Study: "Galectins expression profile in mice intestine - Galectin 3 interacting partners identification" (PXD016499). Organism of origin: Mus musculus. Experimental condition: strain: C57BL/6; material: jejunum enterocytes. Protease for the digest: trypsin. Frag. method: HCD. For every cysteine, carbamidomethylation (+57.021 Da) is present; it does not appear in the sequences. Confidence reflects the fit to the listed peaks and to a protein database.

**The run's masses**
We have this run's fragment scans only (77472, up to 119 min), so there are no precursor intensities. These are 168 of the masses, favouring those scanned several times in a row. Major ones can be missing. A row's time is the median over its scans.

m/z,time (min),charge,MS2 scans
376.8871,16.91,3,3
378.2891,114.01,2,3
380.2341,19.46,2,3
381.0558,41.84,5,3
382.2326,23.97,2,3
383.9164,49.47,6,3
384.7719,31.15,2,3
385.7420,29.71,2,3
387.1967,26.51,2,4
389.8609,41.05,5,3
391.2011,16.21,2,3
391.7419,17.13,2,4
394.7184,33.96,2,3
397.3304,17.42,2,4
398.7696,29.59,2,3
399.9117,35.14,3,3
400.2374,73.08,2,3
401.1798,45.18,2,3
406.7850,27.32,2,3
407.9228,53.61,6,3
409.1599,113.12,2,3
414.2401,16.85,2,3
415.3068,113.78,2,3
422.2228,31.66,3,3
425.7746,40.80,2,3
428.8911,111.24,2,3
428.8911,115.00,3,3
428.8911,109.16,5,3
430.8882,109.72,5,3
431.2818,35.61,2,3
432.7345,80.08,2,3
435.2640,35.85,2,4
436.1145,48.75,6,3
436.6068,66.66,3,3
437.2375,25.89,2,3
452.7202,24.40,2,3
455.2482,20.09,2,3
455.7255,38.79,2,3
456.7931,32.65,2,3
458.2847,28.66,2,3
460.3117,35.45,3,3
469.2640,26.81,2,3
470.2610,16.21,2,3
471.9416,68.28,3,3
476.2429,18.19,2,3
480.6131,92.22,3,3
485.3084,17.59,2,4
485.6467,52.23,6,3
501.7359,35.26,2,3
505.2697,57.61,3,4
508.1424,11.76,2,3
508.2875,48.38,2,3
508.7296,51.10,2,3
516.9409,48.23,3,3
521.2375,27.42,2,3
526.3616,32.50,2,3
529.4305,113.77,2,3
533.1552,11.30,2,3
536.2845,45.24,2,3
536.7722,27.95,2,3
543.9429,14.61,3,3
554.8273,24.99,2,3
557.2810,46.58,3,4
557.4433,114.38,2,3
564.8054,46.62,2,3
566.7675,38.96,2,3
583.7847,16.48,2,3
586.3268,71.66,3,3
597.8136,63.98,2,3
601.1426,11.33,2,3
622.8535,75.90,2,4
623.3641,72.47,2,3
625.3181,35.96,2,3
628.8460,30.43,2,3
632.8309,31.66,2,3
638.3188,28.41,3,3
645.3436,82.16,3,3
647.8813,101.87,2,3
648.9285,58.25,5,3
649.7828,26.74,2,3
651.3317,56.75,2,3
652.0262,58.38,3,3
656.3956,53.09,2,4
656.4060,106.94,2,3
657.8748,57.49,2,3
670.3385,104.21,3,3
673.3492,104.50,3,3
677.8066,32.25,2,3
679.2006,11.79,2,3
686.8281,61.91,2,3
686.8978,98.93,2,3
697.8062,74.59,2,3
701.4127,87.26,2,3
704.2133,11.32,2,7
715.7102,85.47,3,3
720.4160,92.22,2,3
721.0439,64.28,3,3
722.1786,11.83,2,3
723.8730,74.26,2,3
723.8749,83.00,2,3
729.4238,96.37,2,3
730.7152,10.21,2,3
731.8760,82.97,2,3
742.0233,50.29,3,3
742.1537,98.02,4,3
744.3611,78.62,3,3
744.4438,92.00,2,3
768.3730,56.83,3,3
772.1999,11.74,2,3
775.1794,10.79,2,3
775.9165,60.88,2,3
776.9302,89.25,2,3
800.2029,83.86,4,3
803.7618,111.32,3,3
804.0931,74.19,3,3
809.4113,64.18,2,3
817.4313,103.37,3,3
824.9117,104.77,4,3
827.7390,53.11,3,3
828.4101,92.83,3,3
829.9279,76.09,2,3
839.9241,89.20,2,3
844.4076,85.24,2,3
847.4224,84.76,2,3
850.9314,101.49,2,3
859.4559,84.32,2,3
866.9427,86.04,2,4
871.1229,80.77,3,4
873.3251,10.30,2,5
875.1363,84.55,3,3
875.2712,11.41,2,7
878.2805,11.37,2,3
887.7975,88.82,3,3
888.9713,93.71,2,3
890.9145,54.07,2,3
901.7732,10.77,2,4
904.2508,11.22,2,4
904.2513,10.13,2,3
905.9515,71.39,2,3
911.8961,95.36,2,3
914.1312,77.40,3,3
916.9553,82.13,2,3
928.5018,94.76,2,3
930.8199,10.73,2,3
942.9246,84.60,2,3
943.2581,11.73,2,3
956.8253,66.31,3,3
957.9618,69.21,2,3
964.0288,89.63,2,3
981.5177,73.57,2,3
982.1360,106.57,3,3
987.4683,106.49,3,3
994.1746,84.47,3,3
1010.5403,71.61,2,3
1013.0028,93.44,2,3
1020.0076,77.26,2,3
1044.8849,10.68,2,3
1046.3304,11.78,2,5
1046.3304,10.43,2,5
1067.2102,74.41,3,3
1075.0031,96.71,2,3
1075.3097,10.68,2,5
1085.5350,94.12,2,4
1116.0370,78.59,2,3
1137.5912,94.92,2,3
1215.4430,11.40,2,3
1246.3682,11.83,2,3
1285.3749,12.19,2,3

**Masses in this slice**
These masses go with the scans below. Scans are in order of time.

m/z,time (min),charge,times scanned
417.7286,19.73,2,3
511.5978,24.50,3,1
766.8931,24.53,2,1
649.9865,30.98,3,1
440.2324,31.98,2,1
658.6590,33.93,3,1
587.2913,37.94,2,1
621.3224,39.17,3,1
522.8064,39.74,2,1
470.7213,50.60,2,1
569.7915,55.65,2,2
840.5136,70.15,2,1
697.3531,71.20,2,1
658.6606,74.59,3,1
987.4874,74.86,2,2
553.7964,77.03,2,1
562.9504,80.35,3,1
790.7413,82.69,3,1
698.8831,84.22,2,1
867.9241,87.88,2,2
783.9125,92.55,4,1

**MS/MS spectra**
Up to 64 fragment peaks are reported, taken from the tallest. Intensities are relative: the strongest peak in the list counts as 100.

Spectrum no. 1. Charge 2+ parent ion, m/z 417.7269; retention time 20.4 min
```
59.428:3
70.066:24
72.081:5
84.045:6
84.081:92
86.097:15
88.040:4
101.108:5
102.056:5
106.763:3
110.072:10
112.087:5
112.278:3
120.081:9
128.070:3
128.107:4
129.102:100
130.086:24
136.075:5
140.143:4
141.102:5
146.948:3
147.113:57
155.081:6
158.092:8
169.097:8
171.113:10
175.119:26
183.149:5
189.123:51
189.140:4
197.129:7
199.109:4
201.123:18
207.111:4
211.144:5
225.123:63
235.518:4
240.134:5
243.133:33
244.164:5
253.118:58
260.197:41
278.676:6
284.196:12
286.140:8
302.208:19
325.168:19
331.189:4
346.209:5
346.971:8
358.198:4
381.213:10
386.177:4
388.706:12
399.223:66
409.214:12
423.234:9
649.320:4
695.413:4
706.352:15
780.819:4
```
Fragment assignments: 175.119 y1; 423.234 y3; 325.168 y5^2+; 706.352 y6; 158.092 y1-NH3; 169.097 b2-NH3; 101.108 a1; 409.214 precursor-NH3^2+; 70.066 imm. P; 84.045 imm. E-H2O; 84.081 imm. K-NH3; 102.056 imm. E; 112.087 imm. R-NH3; 120.081 imm. F
Likeliest peptide: KGPEFTR, favoured

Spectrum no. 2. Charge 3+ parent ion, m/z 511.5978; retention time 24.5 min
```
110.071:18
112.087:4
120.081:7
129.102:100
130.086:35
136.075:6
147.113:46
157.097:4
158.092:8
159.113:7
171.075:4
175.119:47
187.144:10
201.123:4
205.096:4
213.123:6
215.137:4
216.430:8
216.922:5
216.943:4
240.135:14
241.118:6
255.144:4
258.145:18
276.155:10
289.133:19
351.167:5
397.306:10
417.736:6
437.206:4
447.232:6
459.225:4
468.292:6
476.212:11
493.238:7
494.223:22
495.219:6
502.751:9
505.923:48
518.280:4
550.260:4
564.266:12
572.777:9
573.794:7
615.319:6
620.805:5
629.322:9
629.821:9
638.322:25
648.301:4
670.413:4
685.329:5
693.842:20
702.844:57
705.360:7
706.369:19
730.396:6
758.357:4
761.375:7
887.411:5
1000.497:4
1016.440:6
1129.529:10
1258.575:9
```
Fragment assignments: 147.113 y1; 276.155 y2; 518.280 y4; 638.322 y10^2+; 702.844 y11^2+; 258.145 b2; 572.777 b9^2+; 629.322 b10^2+; 693.842 b11^2+; 129.102 y1-H2O; 130.086 y1-NH3; 758.357 y6-H2O; 240.135 b2-H2O; 241.118 b2-NH3; 564.266 b9-NH3^2+; 620.805 b10-NH3^2+; 685.329 b11-NH3^2+; 505.923 precursor-NH3^3+; 187.144 TL-CO internal; 215.137 TL internal; 112.087 imm. R-NH3; 629.821 b10^2+ M+1
Likeliest peptide: KEETLREEELEK, secure

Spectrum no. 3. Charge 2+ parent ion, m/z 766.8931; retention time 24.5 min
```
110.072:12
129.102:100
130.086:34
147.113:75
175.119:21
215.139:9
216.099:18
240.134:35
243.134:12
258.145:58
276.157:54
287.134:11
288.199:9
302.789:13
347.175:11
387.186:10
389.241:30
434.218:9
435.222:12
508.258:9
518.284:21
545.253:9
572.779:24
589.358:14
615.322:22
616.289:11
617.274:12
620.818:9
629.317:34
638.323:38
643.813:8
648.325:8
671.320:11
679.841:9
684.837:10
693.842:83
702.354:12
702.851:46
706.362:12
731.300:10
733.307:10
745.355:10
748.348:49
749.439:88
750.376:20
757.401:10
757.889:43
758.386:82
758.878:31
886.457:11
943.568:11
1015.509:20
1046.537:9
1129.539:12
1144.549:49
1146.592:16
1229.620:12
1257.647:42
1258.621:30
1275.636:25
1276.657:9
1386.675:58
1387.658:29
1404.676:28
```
Same neutral mass as scan 2, at another charge and at about the same time. Shared peaks include scan 2's b9^2+, b10^2+, b11^2+, y1, y2, y4, y10^2+ and y11^2+.
Fragment assignments: 147.113 y1; 276.157 y2; 389.241 y3; 518.284 y4; 1146.592 y9; 1275.636 y10; 638.323 y10^2+; 1404.676 y11; 702.851 y11^2+; 258.145 b2; 387.186 b3; 886.457 b7; 1015.509 b8; 508.258 b8^2+; 1144.549 b9; 572.779 b9^2+; 1257.647 b10; 629.317 b10^2+; 1386.675 b11; 693.842 b11^2+; 129.102 y1-H2O; 130.086 y1-NH3; 1258.621 y10-NH3; 1387.658 y11-NH3; 240.134 b2-H2O; 435.222 b7-NH3^2+; 620.818 b10-NH3^2+; 684.837 b11-H2O^2+; 757.889 precursor-H2O^2+; 758.386 precursor-NH3^2+; 215.139 TL internal; 243.134 EL internal
Likeliest peptide: KEETLREEELEK, secure

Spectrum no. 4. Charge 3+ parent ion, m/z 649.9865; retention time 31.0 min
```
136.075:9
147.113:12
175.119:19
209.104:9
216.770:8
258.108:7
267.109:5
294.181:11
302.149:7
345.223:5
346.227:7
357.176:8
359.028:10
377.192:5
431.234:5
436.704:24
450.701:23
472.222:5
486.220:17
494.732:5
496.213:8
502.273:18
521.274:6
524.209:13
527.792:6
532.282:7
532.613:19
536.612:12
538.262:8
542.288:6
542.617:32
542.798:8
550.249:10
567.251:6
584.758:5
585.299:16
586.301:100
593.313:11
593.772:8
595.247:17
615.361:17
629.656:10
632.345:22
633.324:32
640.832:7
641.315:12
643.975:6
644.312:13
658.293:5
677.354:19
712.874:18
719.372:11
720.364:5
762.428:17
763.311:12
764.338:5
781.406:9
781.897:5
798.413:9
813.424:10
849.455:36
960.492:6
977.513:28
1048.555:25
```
Fragment assignments: 175.119 y1; 431.234 y3; 502.273 y4; 615.361 y5; 762.428 y6; 849.455 y7; 977.513 y8; 1048.555 y9; 593.313 y10^2+; 677.354 y12^2+; 712.874 y13^2+; 781.406 y14^2+; 258.108 b3; 524.209 b5; 595.247 b6; 450.701 b9^2+; 486.220 b10^2+; 550.249 b11^2+; 593.772 b12^2+; 960.492 y8-NH3; 584.758 b12-H2O^2+; 658.293 b13-H2O^2+; 496.213 a5; 567.251 a6; 643.975 precursor-H2O^3+; 644.312 precursor-NH3^3+; 209.104 HA internal; 267.109 EH internal; 377.192 HAPA internal
Likeliest peptide: AGEEHAPAHAQSFLAQQR, secure

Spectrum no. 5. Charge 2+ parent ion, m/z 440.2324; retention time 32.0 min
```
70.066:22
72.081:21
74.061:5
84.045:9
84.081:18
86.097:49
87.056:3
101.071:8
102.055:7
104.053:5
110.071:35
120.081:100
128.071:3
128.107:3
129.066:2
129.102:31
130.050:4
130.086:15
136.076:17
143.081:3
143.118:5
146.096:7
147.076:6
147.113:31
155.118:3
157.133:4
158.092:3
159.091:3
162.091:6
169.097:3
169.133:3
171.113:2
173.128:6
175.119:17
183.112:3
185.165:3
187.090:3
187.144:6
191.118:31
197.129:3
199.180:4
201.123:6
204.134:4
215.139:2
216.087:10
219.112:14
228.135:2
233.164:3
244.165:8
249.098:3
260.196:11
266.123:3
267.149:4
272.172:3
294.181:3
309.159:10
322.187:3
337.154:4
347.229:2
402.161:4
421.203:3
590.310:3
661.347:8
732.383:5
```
Fragment assignments: 147.113 y1; 260.196 y2; 590.310 y5; 661.347 y6; 732.383 y7; 219.112 b2; 129.102 y1-H2O; 130.086 y1-NH3; 191.118 a2; 143.081 AA internal; 402.161 ANTD internal; 74.061 imm. T; 84.081 imm. K-NH3; 86.097 imm. L/I; 87.056 imm. N; 120.081 imm. F
Likeliest peptide: FAANTDLK, secure

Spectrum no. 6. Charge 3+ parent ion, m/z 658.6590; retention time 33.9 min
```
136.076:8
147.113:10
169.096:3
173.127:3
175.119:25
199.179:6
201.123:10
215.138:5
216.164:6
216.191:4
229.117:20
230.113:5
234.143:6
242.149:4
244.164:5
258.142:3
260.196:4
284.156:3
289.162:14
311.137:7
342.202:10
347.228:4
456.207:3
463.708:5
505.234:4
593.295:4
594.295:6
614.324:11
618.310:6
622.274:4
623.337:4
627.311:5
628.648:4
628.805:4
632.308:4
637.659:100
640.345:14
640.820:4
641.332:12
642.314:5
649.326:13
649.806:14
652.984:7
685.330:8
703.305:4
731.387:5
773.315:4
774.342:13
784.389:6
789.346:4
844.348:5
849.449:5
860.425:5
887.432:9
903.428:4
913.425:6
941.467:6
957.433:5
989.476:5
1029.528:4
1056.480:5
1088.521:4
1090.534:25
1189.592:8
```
Fragment assignments: 175.119 y1; 849.449 y7; 311.137 b6^2+; 789.346 b8; 463.708 b9^2+; 652.984 precursor-NH3^3+
Likeliest peptide: [+26.0157]-AGEEHAPAHAQSFLAQQR, outside chance

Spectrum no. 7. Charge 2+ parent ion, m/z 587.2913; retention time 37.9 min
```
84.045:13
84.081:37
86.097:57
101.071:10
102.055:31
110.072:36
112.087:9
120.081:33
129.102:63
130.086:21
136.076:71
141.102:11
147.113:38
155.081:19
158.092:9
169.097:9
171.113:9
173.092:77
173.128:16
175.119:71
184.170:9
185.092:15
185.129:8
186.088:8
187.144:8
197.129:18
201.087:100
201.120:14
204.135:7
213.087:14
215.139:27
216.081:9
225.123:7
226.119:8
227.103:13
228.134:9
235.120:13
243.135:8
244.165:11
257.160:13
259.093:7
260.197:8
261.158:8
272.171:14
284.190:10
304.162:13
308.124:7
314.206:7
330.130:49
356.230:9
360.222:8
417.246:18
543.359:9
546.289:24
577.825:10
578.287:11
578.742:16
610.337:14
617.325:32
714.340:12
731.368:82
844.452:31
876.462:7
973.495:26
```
Fragment assignments: 175.119 y1; 304.162 y2; 417.246 y3; 546.289 y4; 617.325 y5; 731.368 y6; 844.452 y7; 973.495 y8; 201.087 b2; 330.130 b3; 158.092 y1-NH3; 714.340 y6-NH3; 173.092 a2; 578.287 precursor-H2O^2+; 186.088 NA internal; 215.139 EI-CO internal; 225.123 EI-H2O internal; 228.134 IN internal; 243.135 EI internal; 259.093 EE internal; 84.045 imm. E-H2O; 86.097 imm. L/I; 102.055 imm. E; 112.087 imm. R-NH3
Likeliest peptide: AEEINAEIER, secure

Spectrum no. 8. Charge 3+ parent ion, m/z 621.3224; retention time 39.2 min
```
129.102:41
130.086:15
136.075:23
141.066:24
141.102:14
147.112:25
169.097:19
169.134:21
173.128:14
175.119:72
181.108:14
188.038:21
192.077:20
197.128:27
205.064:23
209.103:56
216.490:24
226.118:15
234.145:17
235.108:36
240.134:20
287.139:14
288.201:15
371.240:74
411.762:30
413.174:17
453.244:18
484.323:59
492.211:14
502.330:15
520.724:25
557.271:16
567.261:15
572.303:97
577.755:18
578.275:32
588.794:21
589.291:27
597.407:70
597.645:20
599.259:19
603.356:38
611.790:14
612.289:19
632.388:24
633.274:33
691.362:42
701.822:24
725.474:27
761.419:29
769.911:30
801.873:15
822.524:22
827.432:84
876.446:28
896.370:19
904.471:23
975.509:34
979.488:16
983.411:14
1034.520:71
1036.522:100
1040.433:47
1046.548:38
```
Fragment assignments: 175.119 y1; 371.240 y3; 484.323 y4; 597.407 y5; 725.474 y6; 822.524 y7; 411.762 y7^2+; 769.911 y14^2+; 827.432 y15^2+; 597.645 y16^3+; 209.103 b2; 413.174 b7^2+; 896.370 b8; 983.411 b9; 492.211 b9^2+; 1040.433 b10; 520.724 b10^2+; 633.274 b12^2+; 761.419 y14-NH3^2+; 181.108 a2
Likeliest peptide: AHDERSEASGPQLLPVR, secure

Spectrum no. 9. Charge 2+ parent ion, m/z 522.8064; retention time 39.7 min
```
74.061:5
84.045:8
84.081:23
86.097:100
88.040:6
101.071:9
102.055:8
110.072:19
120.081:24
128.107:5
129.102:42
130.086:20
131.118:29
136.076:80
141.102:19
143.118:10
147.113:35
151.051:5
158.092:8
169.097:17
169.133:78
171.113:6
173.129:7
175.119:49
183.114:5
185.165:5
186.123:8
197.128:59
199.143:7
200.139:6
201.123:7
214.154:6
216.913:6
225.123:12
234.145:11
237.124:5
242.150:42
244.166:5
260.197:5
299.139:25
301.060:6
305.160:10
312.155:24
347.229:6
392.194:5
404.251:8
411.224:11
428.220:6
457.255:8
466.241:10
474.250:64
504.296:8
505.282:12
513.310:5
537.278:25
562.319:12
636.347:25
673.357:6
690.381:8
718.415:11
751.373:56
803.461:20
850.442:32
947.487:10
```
Fragment assignments: 147.113 y1; 234.145 y2; 347.229 y3; 404.251 y4; 562.319 y6; 690.381 y7; 803.461 y8; 242.150 b2; 129.102 y1-H2O; 130.086 y1-NH3; 673.357 y7-NH3; 457.255 y9-H2O^2+; 225.123 b2-NH3; 214.154 a2; 84.045 imm. Q-NH3; 84.081 imm. K-NH3; 86.097 imm. L/I; 101.071 imm. Q
Likeliest peptide: LQLQSAGISK, secure
Likely interfering peptide: VPVDVAYQR, charge 2, m/z 523.79; its peaks: 175.119 y1; 197.128 b2; 411.224 b4; 466.241 y3; 537.278 y4; 636.347 y5; 751.373 y6; 850.442 y7

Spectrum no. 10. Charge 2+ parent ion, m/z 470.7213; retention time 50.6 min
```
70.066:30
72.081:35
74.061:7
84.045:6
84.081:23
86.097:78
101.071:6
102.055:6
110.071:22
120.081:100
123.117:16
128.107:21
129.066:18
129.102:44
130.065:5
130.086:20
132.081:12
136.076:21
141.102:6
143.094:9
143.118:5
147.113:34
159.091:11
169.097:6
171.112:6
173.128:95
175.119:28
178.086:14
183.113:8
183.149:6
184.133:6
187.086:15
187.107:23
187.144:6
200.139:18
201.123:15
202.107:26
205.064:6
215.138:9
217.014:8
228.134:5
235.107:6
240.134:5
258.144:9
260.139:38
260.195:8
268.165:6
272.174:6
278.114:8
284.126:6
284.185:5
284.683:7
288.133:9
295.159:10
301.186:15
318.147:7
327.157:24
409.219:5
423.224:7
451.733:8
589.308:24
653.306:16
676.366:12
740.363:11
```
Fragment assignments: 175.119 y1; 409.219 y3; 653.306 y5; 327.157 y5^2+; 288.133 b2; 589.308 y5-CH4SO; 295.159 y5-CH4SO^2+; 74.061 a1; 260.139 a2; 70.066 imm. P; 120.081 imm. F; 159.091 imm. W
Likeliest peptide: TWPM[+15.9949]FSR, favoured

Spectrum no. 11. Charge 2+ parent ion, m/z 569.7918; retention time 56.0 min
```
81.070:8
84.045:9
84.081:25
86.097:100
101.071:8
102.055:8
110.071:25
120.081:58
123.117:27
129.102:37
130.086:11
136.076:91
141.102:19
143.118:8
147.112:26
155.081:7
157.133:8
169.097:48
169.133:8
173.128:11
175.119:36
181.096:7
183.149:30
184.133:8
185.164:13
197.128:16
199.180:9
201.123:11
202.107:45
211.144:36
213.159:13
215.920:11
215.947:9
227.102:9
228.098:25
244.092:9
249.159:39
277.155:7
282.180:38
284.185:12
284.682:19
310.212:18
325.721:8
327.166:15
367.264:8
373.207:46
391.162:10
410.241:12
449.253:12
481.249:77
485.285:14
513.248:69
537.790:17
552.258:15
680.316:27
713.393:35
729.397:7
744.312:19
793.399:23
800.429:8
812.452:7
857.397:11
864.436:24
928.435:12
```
Fragment assignments: 175.119 y1; 744.312 y5; 857.397 y6; 928.435 y7; 513.248 y8^2+; 211.144 b2; 282.180 b3; 552.258 y4-CH4SO; 680.316 y5-CH4SO; 793.399 y6-CH4SO; 864.436 y7-CH4SO; 481.249 y8-CH4SO^2+; 183.149 a2; 537.790 precursor-CH4SO^2+; 410.241 PALQ internal; 84.045 imm. Q-NH3; 86.097 imm. L/I; 101.071 imm. Q; 120.081 imm. F
Likeliest peptide: LPALQM[+15.9949]FM[+15.9949]R, secure

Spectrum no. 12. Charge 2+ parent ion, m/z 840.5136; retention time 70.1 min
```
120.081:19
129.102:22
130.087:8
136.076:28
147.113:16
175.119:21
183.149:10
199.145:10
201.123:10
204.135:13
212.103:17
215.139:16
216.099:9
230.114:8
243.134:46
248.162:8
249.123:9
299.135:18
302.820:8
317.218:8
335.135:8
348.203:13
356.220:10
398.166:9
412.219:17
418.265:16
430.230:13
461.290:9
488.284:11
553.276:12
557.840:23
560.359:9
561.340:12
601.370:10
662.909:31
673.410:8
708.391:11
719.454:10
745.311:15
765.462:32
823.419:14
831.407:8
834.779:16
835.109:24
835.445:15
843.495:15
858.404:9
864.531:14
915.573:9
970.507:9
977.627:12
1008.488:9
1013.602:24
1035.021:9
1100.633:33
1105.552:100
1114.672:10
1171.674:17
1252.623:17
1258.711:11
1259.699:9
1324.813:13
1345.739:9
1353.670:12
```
Fragment assignments: 147.113 y1; 204.135 y2; 317.218 y3; 418.265 y4; 765.462 y7; 864.531 y8; 1114.672 y10; 557.840 y10^2+; 1324.813 y12; 662.909 y12^2+; 719.454 y13^2+; 243.134 b2; 356.220 b3; 915.573 b8; 129.102 y1-H2O; 130.087 y1-NH3; 673.410 b12-H2O^2+; 215.139 a2; 348.203 PIH internal; 461.290 IPIH internal; 560.359 PIHIV internal
Likeliest peptide: IEIPIHIVPHITIGK, secure

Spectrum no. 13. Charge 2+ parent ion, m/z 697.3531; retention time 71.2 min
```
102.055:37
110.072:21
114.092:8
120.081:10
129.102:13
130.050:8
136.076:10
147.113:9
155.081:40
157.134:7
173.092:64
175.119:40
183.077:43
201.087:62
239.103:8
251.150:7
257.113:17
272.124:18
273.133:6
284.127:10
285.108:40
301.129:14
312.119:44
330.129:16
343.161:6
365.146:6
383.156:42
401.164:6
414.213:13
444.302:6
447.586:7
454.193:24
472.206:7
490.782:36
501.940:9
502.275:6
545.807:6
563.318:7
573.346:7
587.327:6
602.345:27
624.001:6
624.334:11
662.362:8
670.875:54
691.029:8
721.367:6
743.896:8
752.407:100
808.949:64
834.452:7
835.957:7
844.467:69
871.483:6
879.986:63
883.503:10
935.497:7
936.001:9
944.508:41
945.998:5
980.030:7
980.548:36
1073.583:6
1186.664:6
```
Fragment assignments: none
Likeliest peptide: unknown
A peptide near this m/z would explain some peaks: EAEAAIYHLQLFEELRR, charge 3, m/z 696.70; its peaks: 175.119 y1; 201.087 b2; 330.129 b3; 401.164 b4; 444.302 y3; 472.206 b5; 573.346 y4

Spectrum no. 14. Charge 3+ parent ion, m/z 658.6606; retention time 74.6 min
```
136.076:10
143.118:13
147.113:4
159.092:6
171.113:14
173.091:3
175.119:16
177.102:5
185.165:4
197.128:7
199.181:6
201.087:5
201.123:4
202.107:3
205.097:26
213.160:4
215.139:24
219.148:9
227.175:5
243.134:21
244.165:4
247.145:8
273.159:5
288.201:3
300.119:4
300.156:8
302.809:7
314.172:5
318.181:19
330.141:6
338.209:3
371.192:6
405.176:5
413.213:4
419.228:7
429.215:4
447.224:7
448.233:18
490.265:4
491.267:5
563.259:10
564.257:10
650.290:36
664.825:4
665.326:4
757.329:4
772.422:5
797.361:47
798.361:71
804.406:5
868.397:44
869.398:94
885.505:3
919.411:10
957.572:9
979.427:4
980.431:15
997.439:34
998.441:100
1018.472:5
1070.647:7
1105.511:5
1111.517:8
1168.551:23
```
Fragment assignments: 147.113 y1; 413.213 y3; 919.411 y7; 1018.472 y8; 1105.511 y9; 243.134 b2; 338.209 b3-H2O; 215.139 a2; 136.076 imm. Y
Likeliest peptide: EIILVDDASVDDYLHEK, probable
Likely interfering peptide: FGIEAFSDCLR, charge 2, m/z 657.81; its peaks: 175.119 y1; 205.097 b2; 288.201 y2; 318.181 b3; 447.224 b4; 448.233 y3; 563.259 y4; 650.290 y5; 665.326 b6; 797.361 y6; 868.397 y7; 997.439 y8

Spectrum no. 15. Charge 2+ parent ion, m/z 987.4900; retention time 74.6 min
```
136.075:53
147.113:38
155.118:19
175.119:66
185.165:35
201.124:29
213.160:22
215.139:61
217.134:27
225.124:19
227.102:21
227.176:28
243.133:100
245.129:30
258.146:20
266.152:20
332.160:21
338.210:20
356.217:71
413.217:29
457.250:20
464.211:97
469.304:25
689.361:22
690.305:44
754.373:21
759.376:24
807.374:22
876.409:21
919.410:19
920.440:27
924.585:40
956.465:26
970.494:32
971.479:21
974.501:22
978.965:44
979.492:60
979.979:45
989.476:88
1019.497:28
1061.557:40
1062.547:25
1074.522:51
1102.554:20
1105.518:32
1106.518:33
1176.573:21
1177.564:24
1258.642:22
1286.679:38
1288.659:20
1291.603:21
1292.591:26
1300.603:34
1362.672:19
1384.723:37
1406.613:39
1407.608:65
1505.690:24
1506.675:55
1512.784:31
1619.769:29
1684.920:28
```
Same neutral mass as scan 14, in a different charge state and at about the same time. Shared peaks include that scan's b2, y1, y3, y7 and y9.
Fragment assignments: 147.113 y1; 413.217 y3; 689.361 y5; 919.410 y7; 1105.518 y9; 1176.573 y10; 1291.603 y11; 1406.613 y12; 1505.690 y13; 243.133 b2; 356.217 b3; 469.304 b4; 258.146 y2-H2O; 225.124 b2-H2O; 338.210 b3-H2O; 215.139 a2; 978.965 precursor-NH3^2+; 136.075 imm. Y; 1106.518 y9 M+1; 1407.608 y12 M+1
Likeliest peptide: EIILVDDASVDDYLHEK, secure

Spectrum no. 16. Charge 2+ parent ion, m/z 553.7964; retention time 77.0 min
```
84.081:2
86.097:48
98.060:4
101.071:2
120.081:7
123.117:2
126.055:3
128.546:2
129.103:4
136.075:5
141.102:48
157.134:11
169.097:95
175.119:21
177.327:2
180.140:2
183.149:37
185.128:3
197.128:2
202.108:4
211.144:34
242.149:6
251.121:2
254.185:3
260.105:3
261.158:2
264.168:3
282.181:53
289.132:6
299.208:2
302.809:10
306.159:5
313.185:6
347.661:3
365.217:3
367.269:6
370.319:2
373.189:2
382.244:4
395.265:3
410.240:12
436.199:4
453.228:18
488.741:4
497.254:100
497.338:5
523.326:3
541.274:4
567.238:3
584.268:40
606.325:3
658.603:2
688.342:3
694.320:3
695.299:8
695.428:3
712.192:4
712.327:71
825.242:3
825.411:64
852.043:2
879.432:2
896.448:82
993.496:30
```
Compared with scan 11, this peptide measures about 31.99 Da lighter. Shared peaks include that scan's b2, b3 and y1. Shifted by that mass, divided by the ion's charge: scan 11's y5 to 712.327, y6 to 825.411, y7 to 896.448, y8^2+ to 497.254.
Fragment assignments: 175.119 y1; 306.159 y2; 453.228 y3; 584.268 y4; 712.327 y5; 825.411 y6; 896.448 y7; 993.496 y8; 497.254 y8^2+; 211.144 b2; 282.181 b3; 395.265 b4; 523.326 b5; 289.132 y2-NH3; 436.199 y3-NH3; 567.238 y4-NH3; 695.299 y5-NH3; 488.741 y8-NH3^2+; 264.168 b3-H2O; 183.149 a2; 254.185 a3; 367.269 a4; 141.102 PA-CO internal; 157.134 AL-CO internal; 169.097 PA internal; 185.128 AL internal; 242.149 LQ internal; 260.105 QM internal; 313.185 ALQ internal; 373.189 LQM internal; 410.240 PALQ internal; 86.097 imm. L/I; 101.071 imm. Q; 120.081 imm. F
Likeliest peptide: LPALQMFMR, secure

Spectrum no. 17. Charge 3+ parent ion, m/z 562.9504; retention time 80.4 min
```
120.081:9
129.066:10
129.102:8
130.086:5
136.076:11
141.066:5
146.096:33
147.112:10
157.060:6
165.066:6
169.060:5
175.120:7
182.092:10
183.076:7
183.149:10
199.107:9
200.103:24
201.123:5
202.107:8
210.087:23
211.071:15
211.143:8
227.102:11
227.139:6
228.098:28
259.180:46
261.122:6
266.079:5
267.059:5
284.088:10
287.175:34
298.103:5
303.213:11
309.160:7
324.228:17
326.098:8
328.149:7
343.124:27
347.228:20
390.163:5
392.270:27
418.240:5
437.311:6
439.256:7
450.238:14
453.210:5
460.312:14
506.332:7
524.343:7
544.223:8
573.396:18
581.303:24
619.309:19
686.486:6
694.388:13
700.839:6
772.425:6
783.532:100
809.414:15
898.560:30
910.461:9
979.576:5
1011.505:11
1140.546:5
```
Fragment assignments: 147.112 y1; 303.213 y2; 418.240 y3; 581.303 y4; 694.388 y5; 809.414 y6; 910.461 y7; 1011.505 y8; 1140.546 y9; 619.309 y10^2+; 700.839 y11^2+; 287.175 b2; 450.238 b3; 129.102 y1-H2O; 130.086 y1-NH3; 259.180 a2; 328.149 PET internal; 390.163 YPE internal; 544.223 PETTD internal; 120.081 imm. F; 136.076 imm. Y
Likeliest peptide: [+26.0157]-IFYPETTDIYDRK, probable

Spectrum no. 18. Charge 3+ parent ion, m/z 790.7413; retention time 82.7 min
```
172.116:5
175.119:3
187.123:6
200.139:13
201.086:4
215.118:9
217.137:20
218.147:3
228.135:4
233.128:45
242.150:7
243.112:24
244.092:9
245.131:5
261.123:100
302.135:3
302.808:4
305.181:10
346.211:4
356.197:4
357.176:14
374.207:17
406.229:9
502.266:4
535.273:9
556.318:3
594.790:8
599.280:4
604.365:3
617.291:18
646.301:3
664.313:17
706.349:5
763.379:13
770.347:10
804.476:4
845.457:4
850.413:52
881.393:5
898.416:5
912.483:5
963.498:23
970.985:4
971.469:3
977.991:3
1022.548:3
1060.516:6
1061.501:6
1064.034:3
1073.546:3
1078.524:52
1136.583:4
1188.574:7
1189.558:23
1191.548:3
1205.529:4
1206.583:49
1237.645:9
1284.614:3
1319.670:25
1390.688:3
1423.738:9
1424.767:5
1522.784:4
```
Fragment assignments: 604.365 y5; 804.476 y7; 1022.548 y9; 1136.583 y10; 1237.645 y11; 1423.738 y13; 1522.784 y14; 245.131 b2; 1319.670 y12-NH3; 217.137 a2
Likeliest peptide: MLGGNDFLVSVTNSMTVSELKK, probable

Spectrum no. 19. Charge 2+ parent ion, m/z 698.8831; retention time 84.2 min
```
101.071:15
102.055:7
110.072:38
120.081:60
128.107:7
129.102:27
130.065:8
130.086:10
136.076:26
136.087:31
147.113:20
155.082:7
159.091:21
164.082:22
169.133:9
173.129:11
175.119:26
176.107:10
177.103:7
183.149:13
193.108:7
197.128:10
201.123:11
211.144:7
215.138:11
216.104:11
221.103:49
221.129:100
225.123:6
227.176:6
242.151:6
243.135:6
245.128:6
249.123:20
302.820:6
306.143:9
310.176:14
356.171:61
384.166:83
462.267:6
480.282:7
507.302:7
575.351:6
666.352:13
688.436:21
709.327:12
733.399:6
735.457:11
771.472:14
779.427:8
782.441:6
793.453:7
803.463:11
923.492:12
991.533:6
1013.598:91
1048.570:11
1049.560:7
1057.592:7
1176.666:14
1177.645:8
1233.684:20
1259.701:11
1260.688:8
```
Fragment assignments: 175.119 y1; 462.267 y4; 575.351 y5; 688.436 y6; 803.463 y7; 1013.598 y9; 507.302 y9^2+; 1176.666 y10; 1233.684 y11; 164.082 b1; 221.103 b2; 384.166 b3; 709.327 b6; 136.087 a1; 193.108 a2; 356.171 a3; 173.129 LS-CO internal; 183.149 PI-CO internal; 201.123 LS internal; 211.144 PI internal; 227.176 LL internal; 110.072 imm. H; 136.076 imm. Y
Likeliest peptide: [+26.0157]-HGYPIDLLLSSR, probable

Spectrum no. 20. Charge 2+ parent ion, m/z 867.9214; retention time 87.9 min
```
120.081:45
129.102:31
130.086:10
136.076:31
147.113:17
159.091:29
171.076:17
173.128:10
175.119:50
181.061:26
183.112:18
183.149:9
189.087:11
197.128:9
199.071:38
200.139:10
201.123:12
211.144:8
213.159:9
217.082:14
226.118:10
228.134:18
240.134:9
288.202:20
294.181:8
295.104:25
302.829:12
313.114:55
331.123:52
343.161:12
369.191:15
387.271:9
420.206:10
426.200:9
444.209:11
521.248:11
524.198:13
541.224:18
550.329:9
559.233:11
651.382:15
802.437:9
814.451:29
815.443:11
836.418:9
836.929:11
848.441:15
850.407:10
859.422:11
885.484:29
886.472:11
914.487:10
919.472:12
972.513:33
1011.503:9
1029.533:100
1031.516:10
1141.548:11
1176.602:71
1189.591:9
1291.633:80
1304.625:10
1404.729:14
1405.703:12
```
Fragment assignments: 175.119 y1; 288.202 y2; 387.271 y3; 550.329 y4; 651.382 y5; 814.451 y6; 885.484 y7; 972.513 y8; 1029.533 y9; 1176.602 y10; 1291.633 y11; 1404.729 y12; 217.082 b2; 331.123 b3; 444.209 b4; 559.233 b5; 199.071 b2-H2O; 313.114 b3-H2O; 426.200 b4-H2O; 541.224 b5-H2O; 189.087 a2; 200.139 NL-CO internal; 213.159 VI internal; 228.134 NL internal; 343.161 NLD internal; 120.081 imm. F; 136.076 imm. Y
Likeliest peptide: [+42.0106]-SSNLDFGSAYTYVIR, favoured

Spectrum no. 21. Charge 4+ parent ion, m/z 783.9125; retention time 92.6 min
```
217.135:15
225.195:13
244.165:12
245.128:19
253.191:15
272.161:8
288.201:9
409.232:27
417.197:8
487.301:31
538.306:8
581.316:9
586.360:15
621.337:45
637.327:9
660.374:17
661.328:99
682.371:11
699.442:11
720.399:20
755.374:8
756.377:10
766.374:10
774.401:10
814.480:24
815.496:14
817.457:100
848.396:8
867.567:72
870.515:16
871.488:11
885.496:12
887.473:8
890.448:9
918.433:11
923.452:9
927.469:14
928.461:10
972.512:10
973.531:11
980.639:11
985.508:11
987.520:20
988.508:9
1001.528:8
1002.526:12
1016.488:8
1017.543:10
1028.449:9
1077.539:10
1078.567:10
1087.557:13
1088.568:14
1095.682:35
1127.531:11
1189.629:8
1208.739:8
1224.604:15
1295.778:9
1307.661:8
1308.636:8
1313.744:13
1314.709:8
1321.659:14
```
Fragment assignments: 288.201 y2; 621.337 y5; 720.399 y6; 817.457 y7; 409.232 y7^2+; 1002.526 y9; 660.374 b6; 870.515 b8; 1001.528 b17^2+; 985.508 y9-NH3; 272.161 TAV internal
Likeliest peptide: GLVDKFPLFTAVYKVCYEGQPVGEFIR, probable

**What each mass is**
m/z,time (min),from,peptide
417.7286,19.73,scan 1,KGPEFTR (uncertain)
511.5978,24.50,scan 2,KEETLREEELEK
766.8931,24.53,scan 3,KEETLREEELEK
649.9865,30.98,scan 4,AGEEHAPAHAQSFLAQQR
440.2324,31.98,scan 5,FAANTDLK
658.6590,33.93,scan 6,[+26.0157]-AGEEHAPAHAQSFLAQQR (only a guess)
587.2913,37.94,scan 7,AEEINAEIER
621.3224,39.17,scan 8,AHDERSEASGPQLLPVR
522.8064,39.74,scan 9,LQLQSAGISK
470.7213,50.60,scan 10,TWPM[+15.9949]FSR (uncertain)
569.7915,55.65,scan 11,LPALQM[+15.9949]FM[+15.9949]R
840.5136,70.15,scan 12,IEIPIHIVPHITIGK
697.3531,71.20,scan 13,unlabelled
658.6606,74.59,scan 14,EIILVDDASVDDYLHEK
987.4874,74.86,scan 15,EIILVDDASVDDYLHEK
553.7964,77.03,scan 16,LPALQMFMR
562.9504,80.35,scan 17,[+26.0157]-IFYPETTDIYDRK
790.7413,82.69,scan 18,MLGGNDFLVSVTNSMTVSELKK
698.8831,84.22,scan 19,[+26.0157]-HGYPIDLLLSSR
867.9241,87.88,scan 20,[+42.0106]-SSNLDFGSAYTYVIR (uncertain)
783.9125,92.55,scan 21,GLVDKFPLFTAVYKVCYEGQPVGEFIR